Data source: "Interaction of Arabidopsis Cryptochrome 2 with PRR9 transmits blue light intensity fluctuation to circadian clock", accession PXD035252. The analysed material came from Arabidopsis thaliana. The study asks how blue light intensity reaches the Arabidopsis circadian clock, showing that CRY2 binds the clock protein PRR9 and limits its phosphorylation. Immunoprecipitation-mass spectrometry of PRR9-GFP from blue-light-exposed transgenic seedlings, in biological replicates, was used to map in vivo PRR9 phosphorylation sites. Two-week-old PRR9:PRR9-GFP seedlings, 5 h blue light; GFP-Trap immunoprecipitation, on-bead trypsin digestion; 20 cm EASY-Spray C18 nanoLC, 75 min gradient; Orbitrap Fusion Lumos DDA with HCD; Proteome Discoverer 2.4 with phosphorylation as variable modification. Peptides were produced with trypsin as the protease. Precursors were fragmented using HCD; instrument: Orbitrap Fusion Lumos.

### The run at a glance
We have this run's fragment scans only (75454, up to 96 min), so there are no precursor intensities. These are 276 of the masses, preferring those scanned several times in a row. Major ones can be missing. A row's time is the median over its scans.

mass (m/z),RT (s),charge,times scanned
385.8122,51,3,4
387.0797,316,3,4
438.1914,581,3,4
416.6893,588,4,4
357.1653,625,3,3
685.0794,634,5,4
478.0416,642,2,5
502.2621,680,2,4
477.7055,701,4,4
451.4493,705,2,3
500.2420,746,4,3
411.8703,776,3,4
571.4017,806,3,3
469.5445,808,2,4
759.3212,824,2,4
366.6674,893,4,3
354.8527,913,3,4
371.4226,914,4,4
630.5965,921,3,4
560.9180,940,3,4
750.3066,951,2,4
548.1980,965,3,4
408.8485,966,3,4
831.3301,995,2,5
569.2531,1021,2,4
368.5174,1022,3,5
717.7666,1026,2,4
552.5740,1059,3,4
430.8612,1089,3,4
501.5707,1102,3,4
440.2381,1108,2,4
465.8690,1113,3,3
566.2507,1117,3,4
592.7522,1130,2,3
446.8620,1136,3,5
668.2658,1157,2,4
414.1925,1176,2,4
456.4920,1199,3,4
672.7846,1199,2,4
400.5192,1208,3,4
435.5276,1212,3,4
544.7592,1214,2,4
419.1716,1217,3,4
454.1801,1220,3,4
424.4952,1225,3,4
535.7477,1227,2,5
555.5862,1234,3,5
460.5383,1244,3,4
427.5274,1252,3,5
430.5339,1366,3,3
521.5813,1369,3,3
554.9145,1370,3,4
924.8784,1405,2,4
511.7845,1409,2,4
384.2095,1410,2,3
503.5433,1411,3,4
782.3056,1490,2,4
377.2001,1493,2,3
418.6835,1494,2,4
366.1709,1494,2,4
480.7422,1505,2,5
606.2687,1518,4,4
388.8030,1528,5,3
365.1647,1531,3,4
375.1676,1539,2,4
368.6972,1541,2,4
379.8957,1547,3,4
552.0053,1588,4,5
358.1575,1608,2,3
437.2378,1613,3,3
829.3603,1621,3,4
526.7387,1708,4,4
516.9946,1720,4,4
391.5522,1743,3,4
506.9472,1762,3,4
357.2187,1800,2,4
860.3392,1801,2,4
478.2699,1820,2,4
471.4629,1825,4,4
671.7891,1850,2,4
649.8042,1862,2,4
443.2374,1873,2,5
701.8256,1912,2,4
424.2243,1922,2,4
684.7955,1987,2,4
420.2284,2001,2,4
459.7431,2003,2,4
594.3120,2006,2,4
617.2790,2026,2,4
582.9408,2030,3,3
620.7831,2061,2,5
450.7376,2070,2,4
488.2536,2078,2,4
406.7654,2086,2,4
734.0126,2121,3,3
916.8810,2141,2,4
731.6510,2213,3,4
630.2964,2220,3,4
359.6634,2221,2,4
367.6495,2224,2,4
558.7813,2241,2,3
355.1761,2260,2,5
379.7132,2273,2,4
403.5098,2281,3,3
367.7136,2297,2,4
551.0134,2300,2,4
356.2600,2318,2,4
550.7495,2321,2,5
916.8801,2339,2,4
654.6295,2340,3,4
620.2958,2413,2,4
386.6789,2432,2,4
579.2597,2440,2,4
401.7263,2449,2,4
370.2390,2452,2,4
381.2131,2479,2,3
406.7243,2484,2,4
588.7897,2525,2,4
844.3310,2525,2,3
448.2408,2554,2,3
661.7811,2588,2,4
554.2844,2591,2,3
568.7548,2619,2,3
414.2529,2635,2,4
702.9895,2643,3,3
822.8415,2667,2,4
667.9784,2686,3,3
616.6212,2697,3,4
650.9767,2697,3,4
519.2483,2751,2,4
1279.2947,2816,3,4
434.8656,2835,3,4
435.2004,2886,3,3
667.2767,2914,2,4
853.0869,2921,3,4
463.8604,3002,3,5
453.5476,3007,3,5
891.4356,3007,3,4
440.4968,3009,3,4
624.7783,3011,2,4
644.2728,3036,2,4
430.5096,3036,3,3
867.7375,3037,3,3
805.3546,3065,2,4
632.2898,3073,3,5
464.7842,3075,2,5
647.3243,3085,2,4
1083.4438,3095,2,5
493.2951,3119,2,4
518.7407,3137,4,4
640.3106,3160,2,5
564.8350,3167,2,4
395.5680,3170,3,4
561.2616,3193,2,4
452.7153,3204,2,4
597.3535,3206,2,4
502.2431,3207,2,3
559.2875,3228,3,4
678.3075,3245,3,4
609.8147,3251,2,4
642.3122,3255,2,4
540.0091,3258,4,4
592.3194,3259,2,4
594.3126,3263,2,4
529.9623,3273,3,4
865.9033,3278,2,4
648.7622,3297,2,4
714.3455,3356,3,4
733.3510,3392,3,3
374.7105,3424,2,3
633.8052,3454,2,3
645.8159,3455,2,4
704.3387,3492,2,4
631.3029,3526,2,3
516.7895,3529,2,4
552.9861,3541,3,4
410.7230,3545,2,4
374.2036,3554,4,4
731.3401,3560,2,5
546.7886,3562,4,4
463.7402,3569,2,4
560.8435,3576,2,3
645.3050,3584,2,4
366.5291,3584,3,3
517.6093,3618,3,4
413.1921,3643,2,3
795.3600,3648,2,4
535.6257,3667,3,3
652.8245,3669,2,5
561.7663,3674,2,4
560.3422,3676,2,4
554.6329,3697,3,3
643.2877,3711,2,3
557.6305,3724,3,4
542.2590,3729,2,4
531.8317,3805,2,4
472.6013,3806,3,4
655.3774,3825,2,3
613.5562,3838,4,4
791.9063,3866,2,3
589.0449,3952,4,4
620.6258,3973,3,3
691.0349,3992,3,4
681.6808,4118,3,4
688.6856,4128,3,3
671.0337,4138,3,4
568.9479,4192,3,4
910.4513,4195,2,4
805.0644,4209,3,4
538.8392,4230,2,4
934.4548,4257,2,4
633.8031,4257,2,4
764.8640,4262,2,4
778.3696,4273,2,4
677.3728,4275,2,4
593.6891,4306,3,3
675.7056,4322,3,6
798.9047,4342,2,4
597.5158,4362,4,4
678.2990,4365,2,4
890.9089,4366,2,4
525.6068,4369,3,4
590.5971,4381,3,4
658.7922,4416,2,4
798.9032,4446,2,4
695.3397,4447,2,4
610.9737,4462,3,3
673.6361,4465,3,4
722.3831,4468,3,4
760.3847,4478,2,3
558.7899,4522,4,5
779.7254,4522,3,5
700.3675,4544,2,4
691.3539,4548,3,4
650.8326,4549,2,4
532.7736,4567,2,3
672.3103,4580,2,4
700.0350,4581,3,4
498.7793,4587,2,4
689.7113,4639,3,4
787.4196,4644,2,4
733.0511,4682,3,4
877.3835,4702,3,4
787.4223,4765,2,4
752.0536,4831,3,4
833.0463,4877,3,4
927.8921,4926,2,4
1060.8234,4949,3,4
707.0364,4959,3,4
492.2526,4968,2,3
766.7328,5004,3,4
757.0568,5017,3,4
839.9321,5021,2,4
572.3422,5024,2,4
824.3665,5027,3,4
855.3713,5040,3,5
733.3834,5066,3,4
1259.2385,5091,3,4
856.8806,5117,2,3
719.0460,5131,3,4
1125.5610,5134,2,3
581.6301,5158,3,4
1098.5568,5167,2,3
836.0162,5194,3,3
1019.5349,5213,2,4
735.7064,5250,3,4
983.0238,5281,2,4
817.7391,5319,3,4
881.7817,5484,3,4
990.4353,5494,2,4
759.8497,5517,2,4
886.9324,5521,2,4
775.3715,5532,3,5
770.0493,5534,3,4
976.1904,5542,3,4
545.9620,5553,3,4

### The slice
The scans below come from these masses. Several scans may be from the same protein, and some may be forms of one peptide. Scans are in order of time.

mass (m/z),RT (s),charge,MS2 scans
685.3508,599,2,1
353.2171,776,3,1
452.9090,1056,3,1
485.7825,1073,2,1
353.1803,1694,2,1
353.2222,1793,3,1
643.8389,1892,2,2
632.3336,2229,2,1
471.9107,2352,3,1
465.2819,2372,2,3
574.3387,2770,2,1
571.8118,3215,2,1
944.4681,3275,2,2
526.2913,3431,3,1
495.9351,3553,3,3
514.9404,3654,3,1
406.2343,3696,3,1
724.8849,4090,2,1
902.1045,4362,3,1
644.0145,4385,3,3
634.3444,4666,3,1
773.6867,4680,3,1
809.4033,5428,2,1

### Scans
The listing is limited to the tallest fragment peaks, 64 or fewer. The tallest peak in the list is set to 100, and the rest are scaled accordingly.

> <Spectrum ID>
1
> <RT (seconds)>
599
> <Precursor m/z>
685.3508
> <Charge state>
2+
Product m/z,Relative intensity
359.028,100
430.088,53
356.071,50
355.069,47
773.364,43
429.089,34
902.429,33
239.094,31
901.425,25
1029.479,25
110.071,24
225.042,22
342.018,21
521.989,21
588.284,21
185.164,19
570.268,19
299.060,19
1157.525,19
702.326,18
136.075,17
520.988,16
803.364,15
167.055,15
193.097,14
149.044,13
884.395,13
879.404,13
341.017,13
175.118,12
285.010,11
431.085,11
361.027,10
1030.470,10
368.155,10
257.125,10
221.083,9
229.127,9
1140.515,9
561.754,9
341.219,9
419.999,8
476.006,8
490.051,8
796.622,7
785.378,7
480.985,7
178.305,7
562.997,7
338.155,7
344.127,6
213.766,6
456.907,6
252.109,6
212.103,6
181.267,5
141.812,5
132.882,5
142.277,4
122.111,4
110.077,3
Candidate: IVQQQANGGGGGQR
Confidence in the match: very high, 99%
Labelled peaks: 175.118 y1, 185.164 a2, 341.219 b3, 588.284 y7, 702.326 y8, 773.364 y9, 884.395 y10-17, 901.425 y10, 1029.479 y11, 1140.515 y12-17, 1157.525 y12

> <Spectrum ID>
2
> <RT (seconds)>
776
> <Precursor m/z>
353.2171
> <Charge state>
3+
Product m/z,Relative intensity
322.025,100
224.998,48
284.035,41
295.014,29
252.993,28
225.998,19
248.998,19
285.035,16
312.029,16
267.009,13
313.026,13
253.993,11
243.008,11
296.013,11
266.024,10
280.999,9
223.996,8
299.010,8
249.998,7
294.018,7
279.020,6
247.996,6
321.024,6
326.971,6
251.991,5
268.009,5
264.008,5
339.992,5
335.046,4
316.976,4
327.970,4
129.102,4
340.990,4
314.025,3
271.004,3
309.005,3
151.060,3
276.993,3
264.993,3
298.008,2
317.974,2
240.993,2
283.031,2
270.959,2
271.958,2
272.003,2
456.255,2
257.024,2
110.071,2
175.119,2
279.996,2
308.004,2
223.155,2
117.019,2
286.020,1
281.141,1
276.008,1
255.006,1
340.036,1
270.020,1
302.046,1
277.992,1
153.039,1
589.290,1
Candidate: KVLKEDAVR
Confidence in the match: moderate, 80%
Labelled peaks: 175.119 y1, 589.290 y5

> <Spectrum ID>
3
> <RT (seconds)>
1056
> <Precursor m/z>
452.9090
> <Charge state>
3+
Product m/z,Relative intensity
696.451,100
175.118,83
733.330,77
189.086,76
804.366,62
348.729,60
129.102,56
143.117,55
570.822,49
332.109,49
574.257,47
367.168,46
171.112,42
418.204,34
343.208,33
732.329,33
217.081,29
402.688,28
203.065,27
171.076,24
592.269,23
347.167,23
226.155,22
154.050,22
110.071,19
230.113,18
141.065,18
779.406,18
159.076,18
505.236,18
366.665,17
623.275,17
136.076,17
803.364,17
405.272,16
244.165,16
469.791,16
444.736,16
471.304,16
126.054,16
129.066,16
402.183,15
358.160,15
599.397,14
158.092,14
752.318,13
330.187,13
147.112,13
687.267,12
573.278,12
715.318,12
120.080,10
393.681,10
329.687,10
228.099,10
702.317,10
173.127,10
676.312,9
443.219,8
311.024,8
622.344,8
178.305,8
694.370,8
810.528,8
Candidate: SESDELPKKPAR
Confidence in the match: very high, 99%
Labelled peaks: 158.092 y1-17, 175.118 y1, 189.086 a2, 217.081 b2, 332.109 int ESD, 343.208 y3, 348.729 y6^2, 358.160 int DEL, 405.272 y7^2, 469.791 y8^2, 471.304 y4, 570.822 y10^2, 599.397 y5, 696.451 y6

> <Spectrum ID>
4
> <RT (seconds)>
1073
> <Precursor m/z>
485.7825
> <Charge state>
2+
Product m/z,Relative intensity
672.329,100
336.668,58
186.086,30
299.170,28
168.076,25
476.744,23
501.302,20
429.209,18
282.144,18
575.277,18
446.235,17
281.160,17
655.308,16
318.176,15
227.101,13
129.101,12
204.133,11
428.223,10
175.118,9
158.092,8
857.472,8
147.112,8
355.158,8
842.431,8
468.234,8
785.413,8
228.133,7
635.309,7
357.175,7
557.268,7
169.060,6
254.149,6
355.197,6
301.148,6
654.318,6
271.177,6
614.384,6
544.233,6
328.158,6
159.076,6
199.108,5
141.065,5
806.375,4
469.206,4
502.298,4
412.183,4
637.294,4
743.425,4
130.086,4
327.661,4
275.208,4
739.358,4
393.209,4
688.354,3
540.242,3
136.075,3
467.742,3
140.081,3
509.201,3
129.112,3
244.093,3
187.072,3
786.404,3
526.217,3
Candidate: INEIPEKK
Confidence in the match: high, 90%
Labelled peaks: 129.101 y1-18, 130.086 y1-17, 147.112 y1, 228.133 b2, 275.208 y2, 357.175 b3, 501.302 y4, 614.384 y5, 743.425 y6, 857.472 y7
Looks chimeric with: QGLPEQNGK, 2+, precursor 485.75. Ions: 186.086 b2, 204.133 y2, 299.170 b3, 318.176 y3, 446.235 y4, 575.277 y5, 672.329 y6, 785.413 y7, 842.431 y8

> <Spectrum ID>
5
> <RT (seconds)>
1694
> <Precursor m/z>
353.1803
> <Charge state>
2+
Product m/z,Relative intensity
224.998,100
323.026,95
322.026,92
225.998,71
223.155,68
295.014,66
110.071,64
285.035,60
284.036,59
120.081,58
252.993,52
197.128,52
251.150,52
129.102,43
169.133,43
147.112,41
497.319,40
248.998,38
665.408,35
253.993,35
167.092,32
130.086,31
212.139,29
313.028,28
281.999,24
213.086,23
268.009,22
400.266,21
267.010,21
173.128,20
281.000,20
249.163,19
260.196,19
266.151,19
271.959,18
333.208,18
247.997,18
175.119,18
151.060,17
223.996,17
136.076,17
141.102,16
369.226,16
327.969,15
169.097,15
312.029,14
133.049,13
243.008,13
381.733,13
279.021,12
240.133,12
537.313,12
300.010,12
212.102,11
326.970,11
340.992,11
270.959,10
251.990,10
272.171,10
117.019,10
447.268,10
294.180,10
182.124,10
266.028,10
Candidate: unknown

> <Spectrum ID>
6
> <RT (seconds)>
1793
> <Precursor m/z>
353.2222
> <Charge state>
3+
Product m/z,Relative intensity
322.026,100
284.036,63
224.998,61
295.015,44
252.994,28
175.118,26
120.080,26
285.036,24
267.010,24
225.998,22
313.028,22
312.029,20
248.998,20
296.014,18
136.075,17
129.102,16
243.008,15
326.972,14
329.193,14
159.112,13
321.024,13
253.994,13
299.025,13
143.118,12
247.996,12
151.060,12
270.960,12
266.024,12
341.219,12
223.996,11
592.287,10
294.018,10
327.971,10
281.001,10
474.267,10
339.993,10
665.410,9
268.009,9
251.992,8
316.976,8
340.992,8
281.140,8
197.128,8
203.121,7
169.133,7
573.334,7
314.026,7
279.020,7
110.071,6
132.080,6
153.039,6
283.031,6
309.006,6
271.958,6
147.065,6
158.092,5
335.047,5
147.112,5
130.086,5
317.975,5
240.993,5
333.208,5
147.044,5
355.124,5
Candidate: VPVPPAPPRK
Confidence in the match: high, 90%
Labelled peaks: 129.102 y1-18, 130.086 y1-17, 147.112 y1, 169.133 a2, 197.128 b2, 333.208 y6^2, 665.410 y6

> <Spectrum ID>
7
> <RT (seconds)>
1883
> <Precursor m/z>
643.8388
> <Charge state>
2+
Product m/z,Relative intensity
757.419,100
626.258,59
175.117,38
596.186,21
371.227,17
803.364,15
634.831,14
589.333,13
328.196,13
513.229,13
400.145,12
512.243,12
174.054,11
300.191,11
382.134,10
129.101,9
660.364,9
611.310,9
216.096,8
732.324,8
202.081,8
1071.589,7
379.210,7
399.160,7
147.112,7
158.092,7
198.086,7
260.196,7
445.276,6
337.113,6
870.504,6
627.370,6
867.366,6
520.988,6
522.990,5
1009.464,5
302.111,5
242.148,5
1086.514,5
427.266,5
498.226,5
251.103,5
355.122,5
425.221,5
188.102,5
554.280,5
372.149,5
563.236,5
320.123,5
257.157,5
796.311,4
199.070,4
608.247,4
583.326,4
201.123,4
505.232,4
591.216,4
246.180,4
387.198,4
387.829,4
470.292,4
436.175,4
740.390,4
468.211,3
Candidate: QSSNLPAGSGQLK
Confidence in the match: very high, 99%
Labelled peaks: 129.101 y1-18, 147.112 y1, 188.102 a2, 198.086 b2-18, 199.070 b2-17, 202.081 int SN, 216.096 b2, 242.148 int QL, 260.196 y2, 371.227 y3-17, 379.210 y8^2, 399.160 b4-18, 400.145 b4-17, 427.266 y4-18, 445.276 y4, 498.226 int PAGSGQ, 512.243 b5-18, 513.229 b5-17, 589.333 y6, 634.831 prec-18^2, 660.364 y7, 740.390 y8-17, 757.419 y8, 870.504 y9, 1009.464 b11-18, 1071.589 y11

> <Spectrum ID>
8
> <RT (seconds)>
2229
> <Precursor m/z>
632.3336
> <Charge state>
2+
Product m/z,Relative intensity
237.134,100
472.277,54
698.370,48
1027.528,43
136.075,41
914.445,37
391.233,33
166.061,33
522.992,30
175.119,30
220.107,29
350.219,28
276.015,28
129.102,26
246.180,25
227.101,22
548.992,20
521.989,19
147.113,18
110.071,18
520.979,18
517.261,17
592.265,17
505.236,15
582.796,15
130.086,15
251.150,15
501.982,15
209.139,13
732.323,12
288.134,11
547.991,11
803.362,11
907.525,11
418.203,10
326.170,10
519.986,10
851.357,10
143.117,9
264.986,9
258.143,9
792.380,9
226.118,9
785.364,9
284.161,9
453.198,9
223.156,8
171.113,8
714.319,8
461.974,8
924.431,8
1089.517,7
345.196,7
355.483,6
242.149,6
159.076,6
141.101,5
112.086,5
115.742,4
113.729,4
Candidate: VHISEPEPEVK
Confidence in the match: very high, 99%
Labelled peaks: 110.071 imm(H), 129.102 y1-18, 130.086 y1-17, 147.113 y1, 209.139 a2, 237.134 b2, 246.180 y2, 326.170 int PEV, 350.219 b3, 453.198 int EPEP, 472.277 y4, 582.796 y10^2, 698.370 y6, 792.380 b7, 914.445 y8, 1027.528 y9

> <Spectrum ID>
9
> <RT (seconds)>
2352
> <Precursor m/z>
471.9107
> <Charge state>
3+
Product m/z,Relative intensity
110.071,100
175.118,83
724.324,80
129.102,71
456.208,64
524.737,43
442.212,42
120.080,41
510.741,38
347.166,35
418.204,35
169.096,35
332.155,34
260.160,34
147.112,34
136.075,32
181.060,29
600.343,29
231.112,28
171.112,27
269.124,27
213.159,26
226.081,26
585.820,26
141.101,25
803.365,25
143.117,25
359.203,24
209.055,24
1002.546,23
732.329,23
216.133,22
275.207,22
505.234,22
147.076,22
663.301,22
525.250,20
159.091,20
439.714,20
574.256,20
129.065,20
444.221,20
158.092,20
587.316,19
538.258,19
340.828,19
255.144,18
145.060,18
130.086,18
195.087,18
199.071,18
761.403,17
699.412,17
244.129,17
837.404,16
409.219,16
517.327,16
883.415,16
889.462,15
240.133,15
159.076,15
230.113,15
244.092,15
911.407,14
Candidate: ENPALQDEIEKK
Confidence in the match: high, 90%
Labelled peaks: 129.102 y1-18, 130.086 y1-17, 147.112 y1, 226.081 b2-18, 244.092 b2, 275.207 y2, 517.327 y4, 585.820 y10^2, 761.403 y6, 889.462 y7, 1002.546 y8

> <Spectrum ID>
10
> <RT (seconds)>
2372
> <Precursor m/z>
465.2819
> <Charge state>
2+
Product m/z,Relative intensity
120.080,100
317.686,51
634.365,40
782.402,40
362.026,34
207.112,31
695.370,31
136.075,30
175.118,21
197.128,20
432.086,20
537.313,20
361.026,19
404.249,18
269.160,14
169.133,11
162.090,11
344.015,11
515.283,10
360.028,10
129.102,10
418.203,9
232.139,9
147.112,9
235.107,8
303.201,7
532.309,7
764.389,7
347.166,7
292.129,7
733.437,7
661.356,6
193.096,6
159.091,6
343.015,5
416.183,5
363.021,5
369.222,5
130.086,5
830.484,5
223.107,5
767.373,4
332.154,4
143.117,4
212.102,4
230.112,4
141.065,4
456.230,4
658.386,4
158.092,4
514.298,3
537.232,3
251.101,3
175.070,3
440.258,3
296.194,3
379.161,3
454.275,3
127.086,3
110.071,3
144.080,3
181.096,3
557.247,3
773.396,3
Compared with scan 6, the neutral mass is about 128.10 Da lighter. Recurring here: scan 6's b2. Shifted by that mass, divided by the ion's charge: scan 6's y6 to 537.313 (y5 here), y6^2 to 269.160 (y5^2 here).
Candidate: VPVPPAPPR
Confidence in the match: very high, 99%
Labelled peaks: 158.092 y1-17, 169.133 a2, 175.118 y1, 197.128 b2, 269.160 y5^2, 296.194 b3, 317.686 y6^2, 369.222 y3, 440.258 y4, 537.313 y5, 634.365 y6, 658.386 b7, 733.437 y7, 830.484 y8

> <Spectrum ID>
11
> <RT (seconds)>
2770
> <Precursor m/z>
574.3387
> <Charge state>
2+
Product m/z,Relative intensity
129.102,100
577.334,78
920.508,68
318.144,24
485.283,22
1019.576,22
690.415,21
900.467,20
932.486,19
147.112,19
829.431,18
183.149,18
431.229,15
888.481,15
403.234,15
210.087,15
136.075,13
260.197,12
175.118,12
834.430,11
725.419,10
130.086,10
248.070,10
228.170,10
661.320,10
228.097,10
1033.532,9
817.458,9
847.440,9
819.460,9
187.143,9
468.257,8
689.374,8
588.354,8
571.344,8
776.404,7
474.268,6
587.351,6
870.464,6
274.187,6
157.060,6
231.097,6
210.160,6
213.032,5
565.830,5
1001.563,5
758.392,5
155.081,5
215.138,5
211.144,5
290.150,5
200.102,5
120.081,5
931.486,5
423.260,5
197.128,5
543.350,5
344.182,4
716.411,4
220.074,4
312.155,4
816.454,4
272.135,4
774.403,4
Candidate: KVTELPGYIK
Confidence in the match: very high, 99%
Labelled peaks: 129.102 y1-18, 130.086 y1-17, 136.075 imm(Y), 147.112 y1, 210.160 b2-18, 211.144 b2-17, 228.170 b2, 260.197 y2, 318.144 int PGY, 344.182 int TEL, 423.260 y3, 431.229 int LPGY, 543.350 a5, 565.830 prec-17^2, 571.344 b5, 577.334 y5, 690.415 y6, 725.419 b7, 819.460 y7, 870.464 b8-18, 888.481 b8, 920.508 y8, 1001.563 b9, 1019.576 y9
Looks chimeric with: LTDTQLAEVR, 2+, precursor 573.31. Ions: 175.118 y1, 215.138 b2, 274.187 y2, 474.268 y4, 587.351 y5, 816.454 y7, 931.486 y8

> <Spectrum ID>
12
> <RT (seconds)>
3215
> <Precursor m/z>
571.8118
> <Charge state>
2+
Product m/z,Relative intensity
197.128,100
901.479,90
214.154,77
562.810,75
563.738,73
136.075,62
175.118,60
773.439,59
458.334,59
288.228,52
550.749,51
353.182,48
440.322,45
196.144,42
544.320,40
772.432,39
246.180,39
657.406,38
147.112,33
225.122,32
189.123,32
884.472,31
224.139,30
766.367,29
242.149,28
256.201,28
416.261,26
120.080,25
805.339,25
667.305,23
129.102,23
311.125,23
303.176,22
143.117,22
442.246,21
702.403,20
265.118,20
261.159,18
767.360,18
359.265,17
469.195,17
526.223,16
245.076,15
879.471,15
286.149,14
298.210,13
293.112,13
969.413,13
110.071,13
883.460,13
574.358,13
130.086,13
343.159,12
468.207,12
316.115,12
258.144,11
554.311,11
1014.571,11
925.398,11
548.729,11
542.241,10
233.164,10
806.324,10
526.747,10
Candidate: QLEDLQIQR
Confidence in the match: very high, 99%
Labelled peaks: 175.118 y1, 214.154 a2, 224.139 b2-18, 225.122 b2-17, 242.149 b2, 286.149 y2-17, 303.176 y2, 353.182 b3-18, 416.261 y3, 468.207 b4-18, 469.195 b4-17, 544.320 y4, 562.810 prec-18^2, 657.406 y5, 772.432 y6, 883.460 y7-18, 901.479 y7, 1014.571 y8

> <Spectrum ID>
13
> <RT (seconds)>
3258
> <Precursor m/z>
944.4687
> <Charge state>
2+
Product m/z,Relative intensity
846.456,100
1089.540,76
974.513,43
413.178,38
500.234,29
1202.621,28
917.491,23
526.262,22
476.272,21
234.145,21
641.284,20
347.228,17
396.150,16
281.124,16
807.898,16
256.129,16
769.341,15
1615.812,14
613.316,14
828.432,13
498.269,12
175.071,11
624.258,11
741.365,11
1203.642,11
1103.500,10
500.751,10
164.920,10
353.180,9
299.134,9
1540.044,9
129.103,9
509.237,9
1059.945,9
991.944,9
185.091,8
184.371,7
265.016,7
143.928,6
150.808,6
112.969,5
Candidate: SSVPSNNIDGAPSSVELSK
Confidence in the match: very high, 99%
Labelled peaks: 129.103 y1-18, 175.071 b2, 185.091 int PS, 234.145 y2, 256.129 b3-18, 281.124 int PSN-18, 299.134 int PSN, 347.228 y3, 353.180 b4-18, 413.178 int PSNN, 476.272 y4, 500.234 int PSSVE, 526.262 int PSNNI, 613.316 int PSSVEL, 641.284 int PSNNID, 807.898 y16^2, 846.456 y8, 917.491 y9, 974.513 y10, 1089.540 y11, 1202.621 y12

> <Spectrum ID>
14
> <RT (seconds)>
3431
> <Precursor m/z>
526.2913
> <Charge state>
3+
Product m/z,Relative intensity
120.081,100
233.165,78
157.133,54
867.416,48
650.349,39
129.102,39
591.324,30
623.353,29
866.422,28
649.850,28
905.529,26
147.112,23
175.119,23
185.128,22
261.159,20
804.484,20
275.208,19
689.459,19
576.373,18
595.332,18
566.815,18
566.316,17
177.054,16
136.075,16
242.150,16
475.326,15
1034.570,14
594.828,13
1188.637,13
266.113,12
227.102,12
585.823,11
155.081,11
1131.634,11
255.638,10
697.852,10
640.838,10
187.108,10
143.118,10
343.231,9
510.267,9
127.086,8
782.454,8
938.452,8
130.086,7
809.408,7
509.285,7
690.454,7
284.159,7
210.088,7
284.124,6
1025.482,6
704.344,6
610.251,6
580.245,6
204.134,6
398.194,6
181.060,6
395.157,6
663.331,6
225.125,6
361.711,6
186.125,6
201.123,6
Candidate: FLQGPETDLTTVKK
Confidence in the match: very high, 99%
Labelled peaks: 120.081 imm(F), 127.086 int GP-28, 129.102 y1-18, 130.086 y1-17, 147.112 y1, 155.081 int GP, 201.123 int TV, 227.102 int PE, 233.165 a2, 242.150 int LQ, 261.159 b2, 266.113 int GPE-18, 275.208 y2, 284.124 int GPE, 475.326 y4, 566.316 y10^2, 566.815 y10^2 M+1, 576.373 y5, 585.823 y11-18^2, 594.828 y11^2, 595.332 y11^2 M+1, 649.850 y12-18^2, 650.349 y12-17^2, 689.459 y6, 804.484 y7, 905.529 y8, 1034.570 y9, 1131.634 y10, 1188.637 y11

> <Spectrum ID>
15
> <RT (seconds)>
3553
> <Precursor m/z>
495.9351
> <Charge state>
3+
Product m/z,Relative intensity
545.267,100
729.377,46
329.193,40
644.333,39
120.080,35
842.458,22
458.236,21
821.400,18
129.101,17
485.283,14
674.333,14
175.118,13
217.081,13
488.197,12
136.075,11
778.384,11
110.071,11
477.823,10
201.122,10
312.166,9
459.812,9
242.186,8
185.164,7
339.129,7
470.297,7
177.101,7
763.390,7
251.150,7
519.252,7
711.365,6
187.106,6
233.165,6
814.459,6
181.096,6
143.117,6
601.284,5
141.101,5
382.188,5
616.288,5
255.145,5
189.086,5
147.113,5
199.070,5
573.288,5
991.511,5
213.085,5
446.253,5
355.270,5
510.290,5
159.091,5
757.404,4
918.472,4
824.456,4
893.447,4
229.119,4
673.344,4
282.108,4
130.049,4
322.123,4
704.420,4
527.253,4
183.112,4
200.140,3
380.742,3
Candidate: LKIDGSDIVSEGPR
Confidence in the match: very high, 98%
Labelled peaks: 175.118 y1, 187.106 int VS, 189.086 int SE-28, 199.070 int SE-18, 201.122 int ID-28, 217.081 int SE, 229.119 int ID, 242.186 b2, 255.145 y2-17, 312.166 y3-17, 329.193 y3, 355.270 b3, 458.236 y4, 470.297 b4, 510.290 b5-17, 527.253 y5-18, 545.267 y5, 644.333 y6, 711.365 b7-18, 729.377 b7, 824.456 b8-18, 842.458 b8

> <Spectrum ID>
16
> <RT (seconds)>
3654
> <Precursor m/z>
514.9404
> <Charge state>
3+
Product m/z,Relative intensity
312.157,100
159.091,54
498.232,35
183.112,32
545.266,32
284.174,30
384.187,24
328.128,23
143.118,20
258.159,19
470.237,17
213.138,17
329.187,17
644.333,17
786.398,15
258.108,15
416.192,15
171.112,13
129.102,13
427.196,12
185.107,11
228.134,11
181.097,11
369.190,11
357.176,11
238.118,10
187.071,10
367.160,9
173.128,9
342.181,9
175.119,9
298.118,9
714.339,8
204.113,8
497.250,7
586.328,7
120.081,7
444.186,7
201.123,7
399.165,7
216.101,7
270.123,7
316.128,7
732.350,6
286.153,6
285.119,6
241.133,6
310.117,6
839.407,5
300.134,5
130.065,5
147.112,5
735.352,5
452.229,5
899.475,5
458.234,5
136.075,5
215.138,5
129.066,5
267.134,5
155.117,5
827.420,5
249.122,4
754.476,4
Compared with scan 15, this peptide measures about 57.02 Da heavier. The peaks in common include that scan's y1, y4, y5 and y6. Moved by the same mass: scan 15's b7 to 786.398, b8 to 899.475.
Candidate: [Carbamidomethyl]-LKIDGSDIVSEGPR
Confidence in the match: moderate, 70%
Labelled peaks: 143.118 a1, 171.112 b1, 175.119 y1, 458.234 y4, 545.266 y5, 644.333 y6, 786.398 b7, 899.475 b8

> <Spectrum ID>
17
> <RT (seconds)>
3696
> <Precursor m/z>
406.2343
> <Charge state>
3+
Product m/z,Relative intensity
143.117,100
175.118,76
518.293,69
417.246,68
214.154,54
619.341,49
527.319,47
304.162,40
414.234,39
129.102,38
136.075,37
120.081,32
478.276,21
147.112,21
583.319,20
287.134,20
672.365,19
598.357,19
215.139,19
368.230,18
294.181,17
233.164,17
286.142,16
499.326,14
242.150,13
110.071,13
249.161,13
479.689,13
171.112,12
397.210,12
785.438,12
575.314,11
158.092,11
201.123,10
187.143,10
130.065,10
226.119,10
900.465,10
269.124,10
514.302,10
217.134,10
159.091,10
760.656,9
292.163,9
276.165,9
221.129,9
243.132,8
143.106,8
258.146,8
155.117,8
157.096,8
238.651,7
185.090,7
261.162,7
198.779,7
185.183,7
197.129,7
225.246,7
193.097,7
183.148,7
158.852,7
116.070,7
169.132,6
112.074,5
Candidate: KGIDLATTLER
Confidence in the match: very high, 99%
Labelled peaks: 158.092 y1-17, 175.118 y1, 286.142 int GID, 287.134 y2-17, 304.162 y2, 397.210 b4-17, 414.234 b4, 417.246 y3, 499.326 a5, 518.293 y4, 527.319 b5, 598.357 b6, 619.341 y5, 672.365 y6-18

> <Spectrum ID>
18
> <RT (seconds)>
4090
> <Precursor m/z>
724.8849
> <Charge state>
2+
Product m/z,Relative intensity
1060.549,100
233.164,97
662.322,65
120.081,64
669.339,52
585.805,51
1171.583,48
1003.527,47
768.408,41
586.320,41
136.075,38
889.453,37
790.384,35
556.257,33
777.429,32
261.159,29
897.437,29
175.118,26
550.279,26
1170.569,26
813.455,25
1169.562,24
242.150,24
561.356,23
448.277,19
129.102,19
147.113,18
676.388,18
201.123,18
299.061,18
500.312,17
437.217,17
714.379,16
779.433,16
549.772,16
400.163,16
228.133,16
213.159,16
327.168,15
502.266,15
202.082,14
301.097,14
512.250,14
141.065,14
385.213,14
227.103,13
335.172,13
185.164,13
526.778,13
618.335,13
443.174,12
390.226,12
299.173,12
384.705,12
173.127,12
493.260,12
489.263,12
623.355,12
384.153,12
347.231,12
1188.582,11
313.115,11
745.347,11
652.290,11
Relative to scan 14, the neutral mass is about 128.10 Da lighter. Recurring here: scan 14's b2 and y1. Shifted by that mass: scan 14's y4 to 347.231 (y3 here), y5 to 448.277 (y4 here), y6 to 561.356 (y5 here), y7 to 676.388 (y6 here), y8 to 777.429 (y7 here).
Candidate: FLQGPETDLTTVK
Confidence in the match: very high, 99%
Labelled peaks: 120.081 imm(F), 129.102 y1-18, 147.113 y1, 233.164 a2, 261.159 b2, 299.173 int LQG, 347.231 y3, 443.174 int PETD, 448.277 y4, 493.260 y9-18^2, 502.266 y9^2, 556.257 int PETDL, 561.356 y5, 585.805 y11-18^2, 676.388 y6, 777.429 y7, 889.453 y8-17, 1003.527 y9, 1060.549 y10, 1171.583 y11-17

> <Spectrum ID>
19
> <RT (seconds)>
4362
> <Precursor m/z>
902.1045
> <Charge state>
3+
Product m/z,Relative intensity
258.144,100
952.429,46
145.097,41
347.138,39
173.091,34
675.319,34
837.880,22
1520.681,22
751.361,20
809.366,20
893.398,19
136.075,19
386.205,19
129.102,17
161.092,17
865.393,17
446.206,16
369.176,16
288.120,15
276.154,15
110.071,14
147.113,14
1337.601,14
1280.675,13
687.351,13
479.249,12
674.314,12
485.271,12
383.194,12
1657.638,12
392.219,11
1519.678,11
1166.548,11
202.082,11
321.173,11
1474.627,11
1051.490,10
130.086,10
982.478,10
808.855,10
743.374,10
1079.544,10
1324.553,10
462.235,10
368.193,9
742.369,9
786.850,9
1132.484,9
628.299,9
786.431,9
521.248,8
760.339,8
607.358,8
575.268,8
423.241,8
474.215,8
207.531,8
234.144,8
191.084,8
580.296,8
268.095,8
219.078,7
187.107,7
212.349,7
Candidate: TADSTVALVHSVVSNGDVSNGNTSASSK
Confidence in the match: very high, 99%
Labelled peaks: 110.071 imm(H), 129.102 y1-18, 130.086 y1-17, 145.097 a2, 147.113 y1, 161.092 y3^2, 173.091 b2, 234.144 y2, 288.120 b3, 321.173 y3, 392.219 y4, 479.249 y5, 575.268 b6, 580.296 y6, 628.299 b7-18, 751.361 y8, 865.393 y9, 952.429 y10, 1051.490 y11, 1166.548 y12, 1280.675 b13, 1337.601 y14

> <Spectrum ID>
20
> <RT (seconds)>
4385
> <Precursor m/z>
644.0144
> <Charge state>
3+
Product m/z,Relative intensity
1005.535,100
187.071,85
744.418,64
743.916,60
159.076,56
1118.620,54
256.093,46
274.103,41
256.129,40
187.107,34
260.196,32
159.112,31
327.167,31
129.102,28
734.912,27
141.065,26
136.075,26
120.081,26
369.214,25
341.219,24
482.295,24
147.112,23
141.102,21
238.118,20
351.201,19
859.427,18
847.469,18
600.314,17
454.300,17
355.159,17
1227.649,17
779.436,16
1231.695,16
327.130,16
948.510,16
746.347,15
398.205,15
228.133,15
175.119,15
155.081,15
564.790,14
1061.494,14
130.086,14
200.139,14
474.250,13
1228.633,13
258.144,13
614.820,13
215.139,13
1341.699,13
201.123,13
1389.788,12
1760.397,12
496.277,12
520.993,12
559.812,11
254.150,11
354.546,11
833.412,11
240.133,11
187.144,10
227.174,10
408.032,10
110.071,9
Candidate: GESVAPGTLLGTSHTYVIK
Confidence in the match: very high, 99%
Labelled peaks: 110.071 imm(H), 129.102 y1-18, 130.086 y1-17, 136.075 imm(Y), 147.112 y1, 155.081 int PG, 159.076 a2, 159.112 int SV-28, 187.071 b2, 187.107 int SV, 187.144 int TL-28, 215.139 int TL, 227.174 int LL, 238.118 int PGT-18, 240.133 int SVA-18, 256.093 b3-18, 256.129 int PGT, 258.144 int SVA, 260.196 y2, 274.103 b3, 327.167 int APGT, 355.159 b4-18, 369.214 int PGTL, 482.295 int PGTLL, 559.812 y10^2, 734.912 y14-18^2, 743.916 y14^2, 744.418 y14^2 M+1, 779.436 y15^2, 847.469 y7, 948.510 y8, 1005.535 y9, 1118.620 y10, 1231.695 y11

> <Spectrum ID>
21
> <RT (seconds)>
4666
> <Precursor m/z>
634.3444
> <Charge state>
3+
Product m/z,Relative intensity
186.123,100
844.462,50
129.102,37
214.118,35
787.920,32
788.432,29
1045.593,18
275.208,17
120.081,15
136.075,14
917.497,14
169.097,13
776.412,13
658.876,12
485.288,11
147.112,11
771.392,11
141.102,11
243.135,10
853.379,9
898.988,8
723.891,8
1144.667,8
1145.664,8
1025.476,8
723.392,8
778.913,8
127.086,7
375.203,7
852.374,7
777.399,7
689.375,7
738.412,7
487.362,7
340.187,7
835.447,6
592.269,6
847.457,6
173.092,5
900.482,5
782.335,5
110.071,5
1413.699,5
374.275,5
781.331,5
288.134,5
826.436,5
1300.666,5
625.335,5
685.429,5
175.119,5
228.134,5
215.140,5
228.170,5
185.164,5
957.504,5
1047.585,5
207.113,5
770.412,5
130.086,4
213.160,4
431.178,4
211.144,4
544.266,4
Candidate: NVIEETAVKEGEDLVKK
Confidence in the match: very high, 99%
Labelled peaks: 129.102 y1-18, 130.086 y1-17, 147.112 y1, 173.092 int TA, 185.164 int VI-28, 186.123 a2, 213.160 int VI, 214.118 b2, 215.140 int IE-28, 228.170 int VK, 243.135 int IE, 275.208 y2, 374.275 y3, 431.178 int EETA, 487.362 y4, 658.876 y12^2, 723.392 y13^2, 723.891 y13^2 M+1, 778.913 y14-18^2, 787.920 y14^2, 835.447 y15-18^2, 844.462 y15^2, 917.497 y8, 1045.593 y9, 1144.667 y10, 1145.664 y10 M+1

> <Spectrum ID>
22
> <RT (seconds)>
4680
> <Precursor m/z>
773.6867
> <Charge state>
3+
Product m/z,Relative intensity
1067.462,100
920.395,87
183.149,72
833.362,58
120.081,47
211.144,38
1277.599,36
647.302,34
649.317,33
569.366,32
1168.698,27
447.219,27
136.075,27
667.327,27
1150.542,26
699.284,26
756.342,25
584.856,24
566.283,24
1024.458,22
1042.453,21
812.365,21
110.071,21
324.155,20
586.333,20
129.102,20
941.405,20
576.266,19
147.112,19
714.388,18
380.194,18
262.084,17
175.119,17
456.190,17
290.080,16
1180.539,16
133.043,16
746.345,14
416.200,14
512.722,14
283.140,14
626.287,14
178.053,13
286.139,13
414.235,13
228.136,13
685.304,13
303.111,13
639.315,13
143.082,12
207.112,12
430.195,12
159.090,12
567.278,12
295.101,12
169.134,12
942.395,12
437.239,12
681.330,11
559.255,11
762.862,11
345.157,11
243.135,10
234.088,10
Candidate: C[Carbamidomethyl]TNPPELETPIFSGEAENGEK
Confidence in the match: very high, 99%
Labelled peaks: 120.081 imm(F), 129.102 y1-18, 133.043 a1, 147.112 y1, 183.149 int PI-28, 211.144 int PI, 234.088 a2, 243.135 int EL, 262.084 b2, 324.155 y6^2, 430.195 y4-17, 437.239 int PPEL, 447.219 y4, 566.283 int PPELE, 576.266 y5, 639.315 y12^2, 647.302 y6, 667.327 int PPELET, 699.284 b6, 812.365 b7, 833.362 y8, 920.395 y9, 941.405 b8, 1024.458 b9-18, 1042.453 b9, 1067.462 y10, 1180.539 y11, 1277.599 y12

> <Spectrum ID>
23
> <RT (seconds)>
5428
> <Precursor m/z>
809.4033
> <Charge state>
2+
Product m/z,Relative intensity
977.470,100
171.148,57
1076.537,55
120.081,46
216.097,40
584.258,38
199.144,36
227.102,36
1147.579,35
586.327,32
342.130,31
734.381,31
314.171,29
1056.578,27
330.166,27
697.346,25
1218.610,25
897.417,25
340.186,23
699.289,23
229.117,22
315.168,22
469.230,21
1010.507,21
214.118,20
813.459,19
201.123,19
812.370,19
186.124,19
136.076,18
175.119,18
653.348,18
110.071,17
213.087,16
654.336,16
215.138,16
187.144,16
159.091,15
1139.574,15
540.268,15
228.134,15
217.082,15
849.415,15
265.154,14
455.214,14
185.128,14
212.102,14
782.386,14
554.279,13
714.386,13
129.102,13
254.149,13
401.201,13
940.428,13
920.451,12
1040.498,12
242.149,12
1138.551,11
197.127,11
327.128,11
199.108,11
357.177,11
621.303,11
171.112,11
Candidate: VVDPELEDLQTNVF
Confidence in the match: very high, 99%
Labelled peaks: 120.081 imm(F), 171.148 a2, 199.144 b2, 265.154 y2, 314.171 b3, 315.168 int TNV, 340.186 int PEL, 342.130 int DPE, 357.177 int DLQ, 455.214 int DPEL, 469.230 int PELE, 540.268 b5, 584.258 int PELED, 653.348 b6, 782.386 b7, 897.417 b8, 1010.507 b9, 1138.551 b10
Looks chimeric with: TDLAAAVGADLSVMER, 2+, precursor 809.91. Ions: 175.119 y1, 217.082 b2, 330.166 b3, 401.201 b4, 621.303 y5, 734.381 y6, 849.415 y7, 920.451 y8, 977.470 y9, 1076.537 y10, 1147.579 y11, 1218.610 y12

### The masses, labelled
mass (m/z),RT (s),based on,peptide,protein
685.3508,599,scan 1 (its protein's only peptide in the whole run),IVQQQANGGGGGQR,UIEF1 (rests on one peptide)
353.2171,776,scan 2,KVLKEDAVR (uncertain),"PHOT1, if the peptide is right"
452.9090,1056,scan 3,SESDELPKKPAR,PHOT1
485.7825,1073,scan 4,INEIPEKK,PHOT1
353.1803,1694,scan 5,no label,-
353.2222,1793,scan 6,VPVPPAPPRK,RPS31
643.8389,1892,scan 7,QSSNLPAGSGQLK,Flocculation protein (DUF1296) (Q0WUY5)
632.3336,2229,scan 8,VHISEPEPEVK,ERD14
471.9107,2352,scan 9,ENPALQDEIEKK,RECA
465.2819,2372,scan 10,VPVPPAPPR,RPS31
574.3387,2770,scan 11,KVTELPGYIK,AT4g30010/F6G3_40 (Q9SZV4)
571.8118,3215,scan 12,QLEDLQIQR,Flocculation protein (DUF1296) (Q0WUY5)
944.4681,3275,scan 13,SSVPSNNIDGAPSSVELSK,Flocculation protein (DUF1296) (Q0WUY5)
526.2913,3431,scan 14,FLQGPETDLTTVKK,PHOT1
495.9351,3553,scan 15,LKIDGSDIVSEGPR,PGRL1A
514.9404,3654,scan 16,[Carbamidomethyl]-LKIDGSDIVSEGPR (uncertain),"PGRL1A, if the peptide is right"
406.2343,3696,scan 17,KGIDLATTLER,PHOT1
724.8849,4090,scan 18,FLQGPETDLTTVK,PHOT1
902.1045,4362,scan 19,TADSTVALVHSVVSNGDVSNGNTSASSK,F17L22.120
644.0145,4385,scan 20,GESVAPGTLLGTSHTYVIK,F17L22.120
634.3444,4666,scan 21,NVIEETAVKEGEDLVKK,PHOT1
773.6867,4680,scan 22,C[Carbamidomethyl]TNPPELETPIFSGEAENGEK,PHOT1
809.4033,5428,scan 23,VVDPELEDLQTNVF,PHOT1

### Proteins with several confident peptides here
- Scans 3, 4, 14, 17, 18, 21, 22 and 23: 8 peptides of Phototropin-1 (PHOT1, O48963). These scans cover residues 362-373, 398-405, 462-472, 514-527, 587-603 and 962-996 of its 996 residues. Scan 2 may belong here too.
- Scans 6 and 10: 2 peptides of Small ribosomal subunit protein bTHXc (RPS31, O80439). These scans cover residues 89-98 of its 118 residues.
- Scans 7, 12 and 13: 3 peptides of Flocculation protein (DUF1296) (At3g07660, Q0WUY5). These scans cover residues 165-177, 181-199 and 358-366 of its 841 residues.
- Scans 19 and 20: 2 peptides of Spliceosome associated protein-like (F17L22.120, Q9SVT1). These scans cover residues 2-29 and 562-580 of its 700 residues.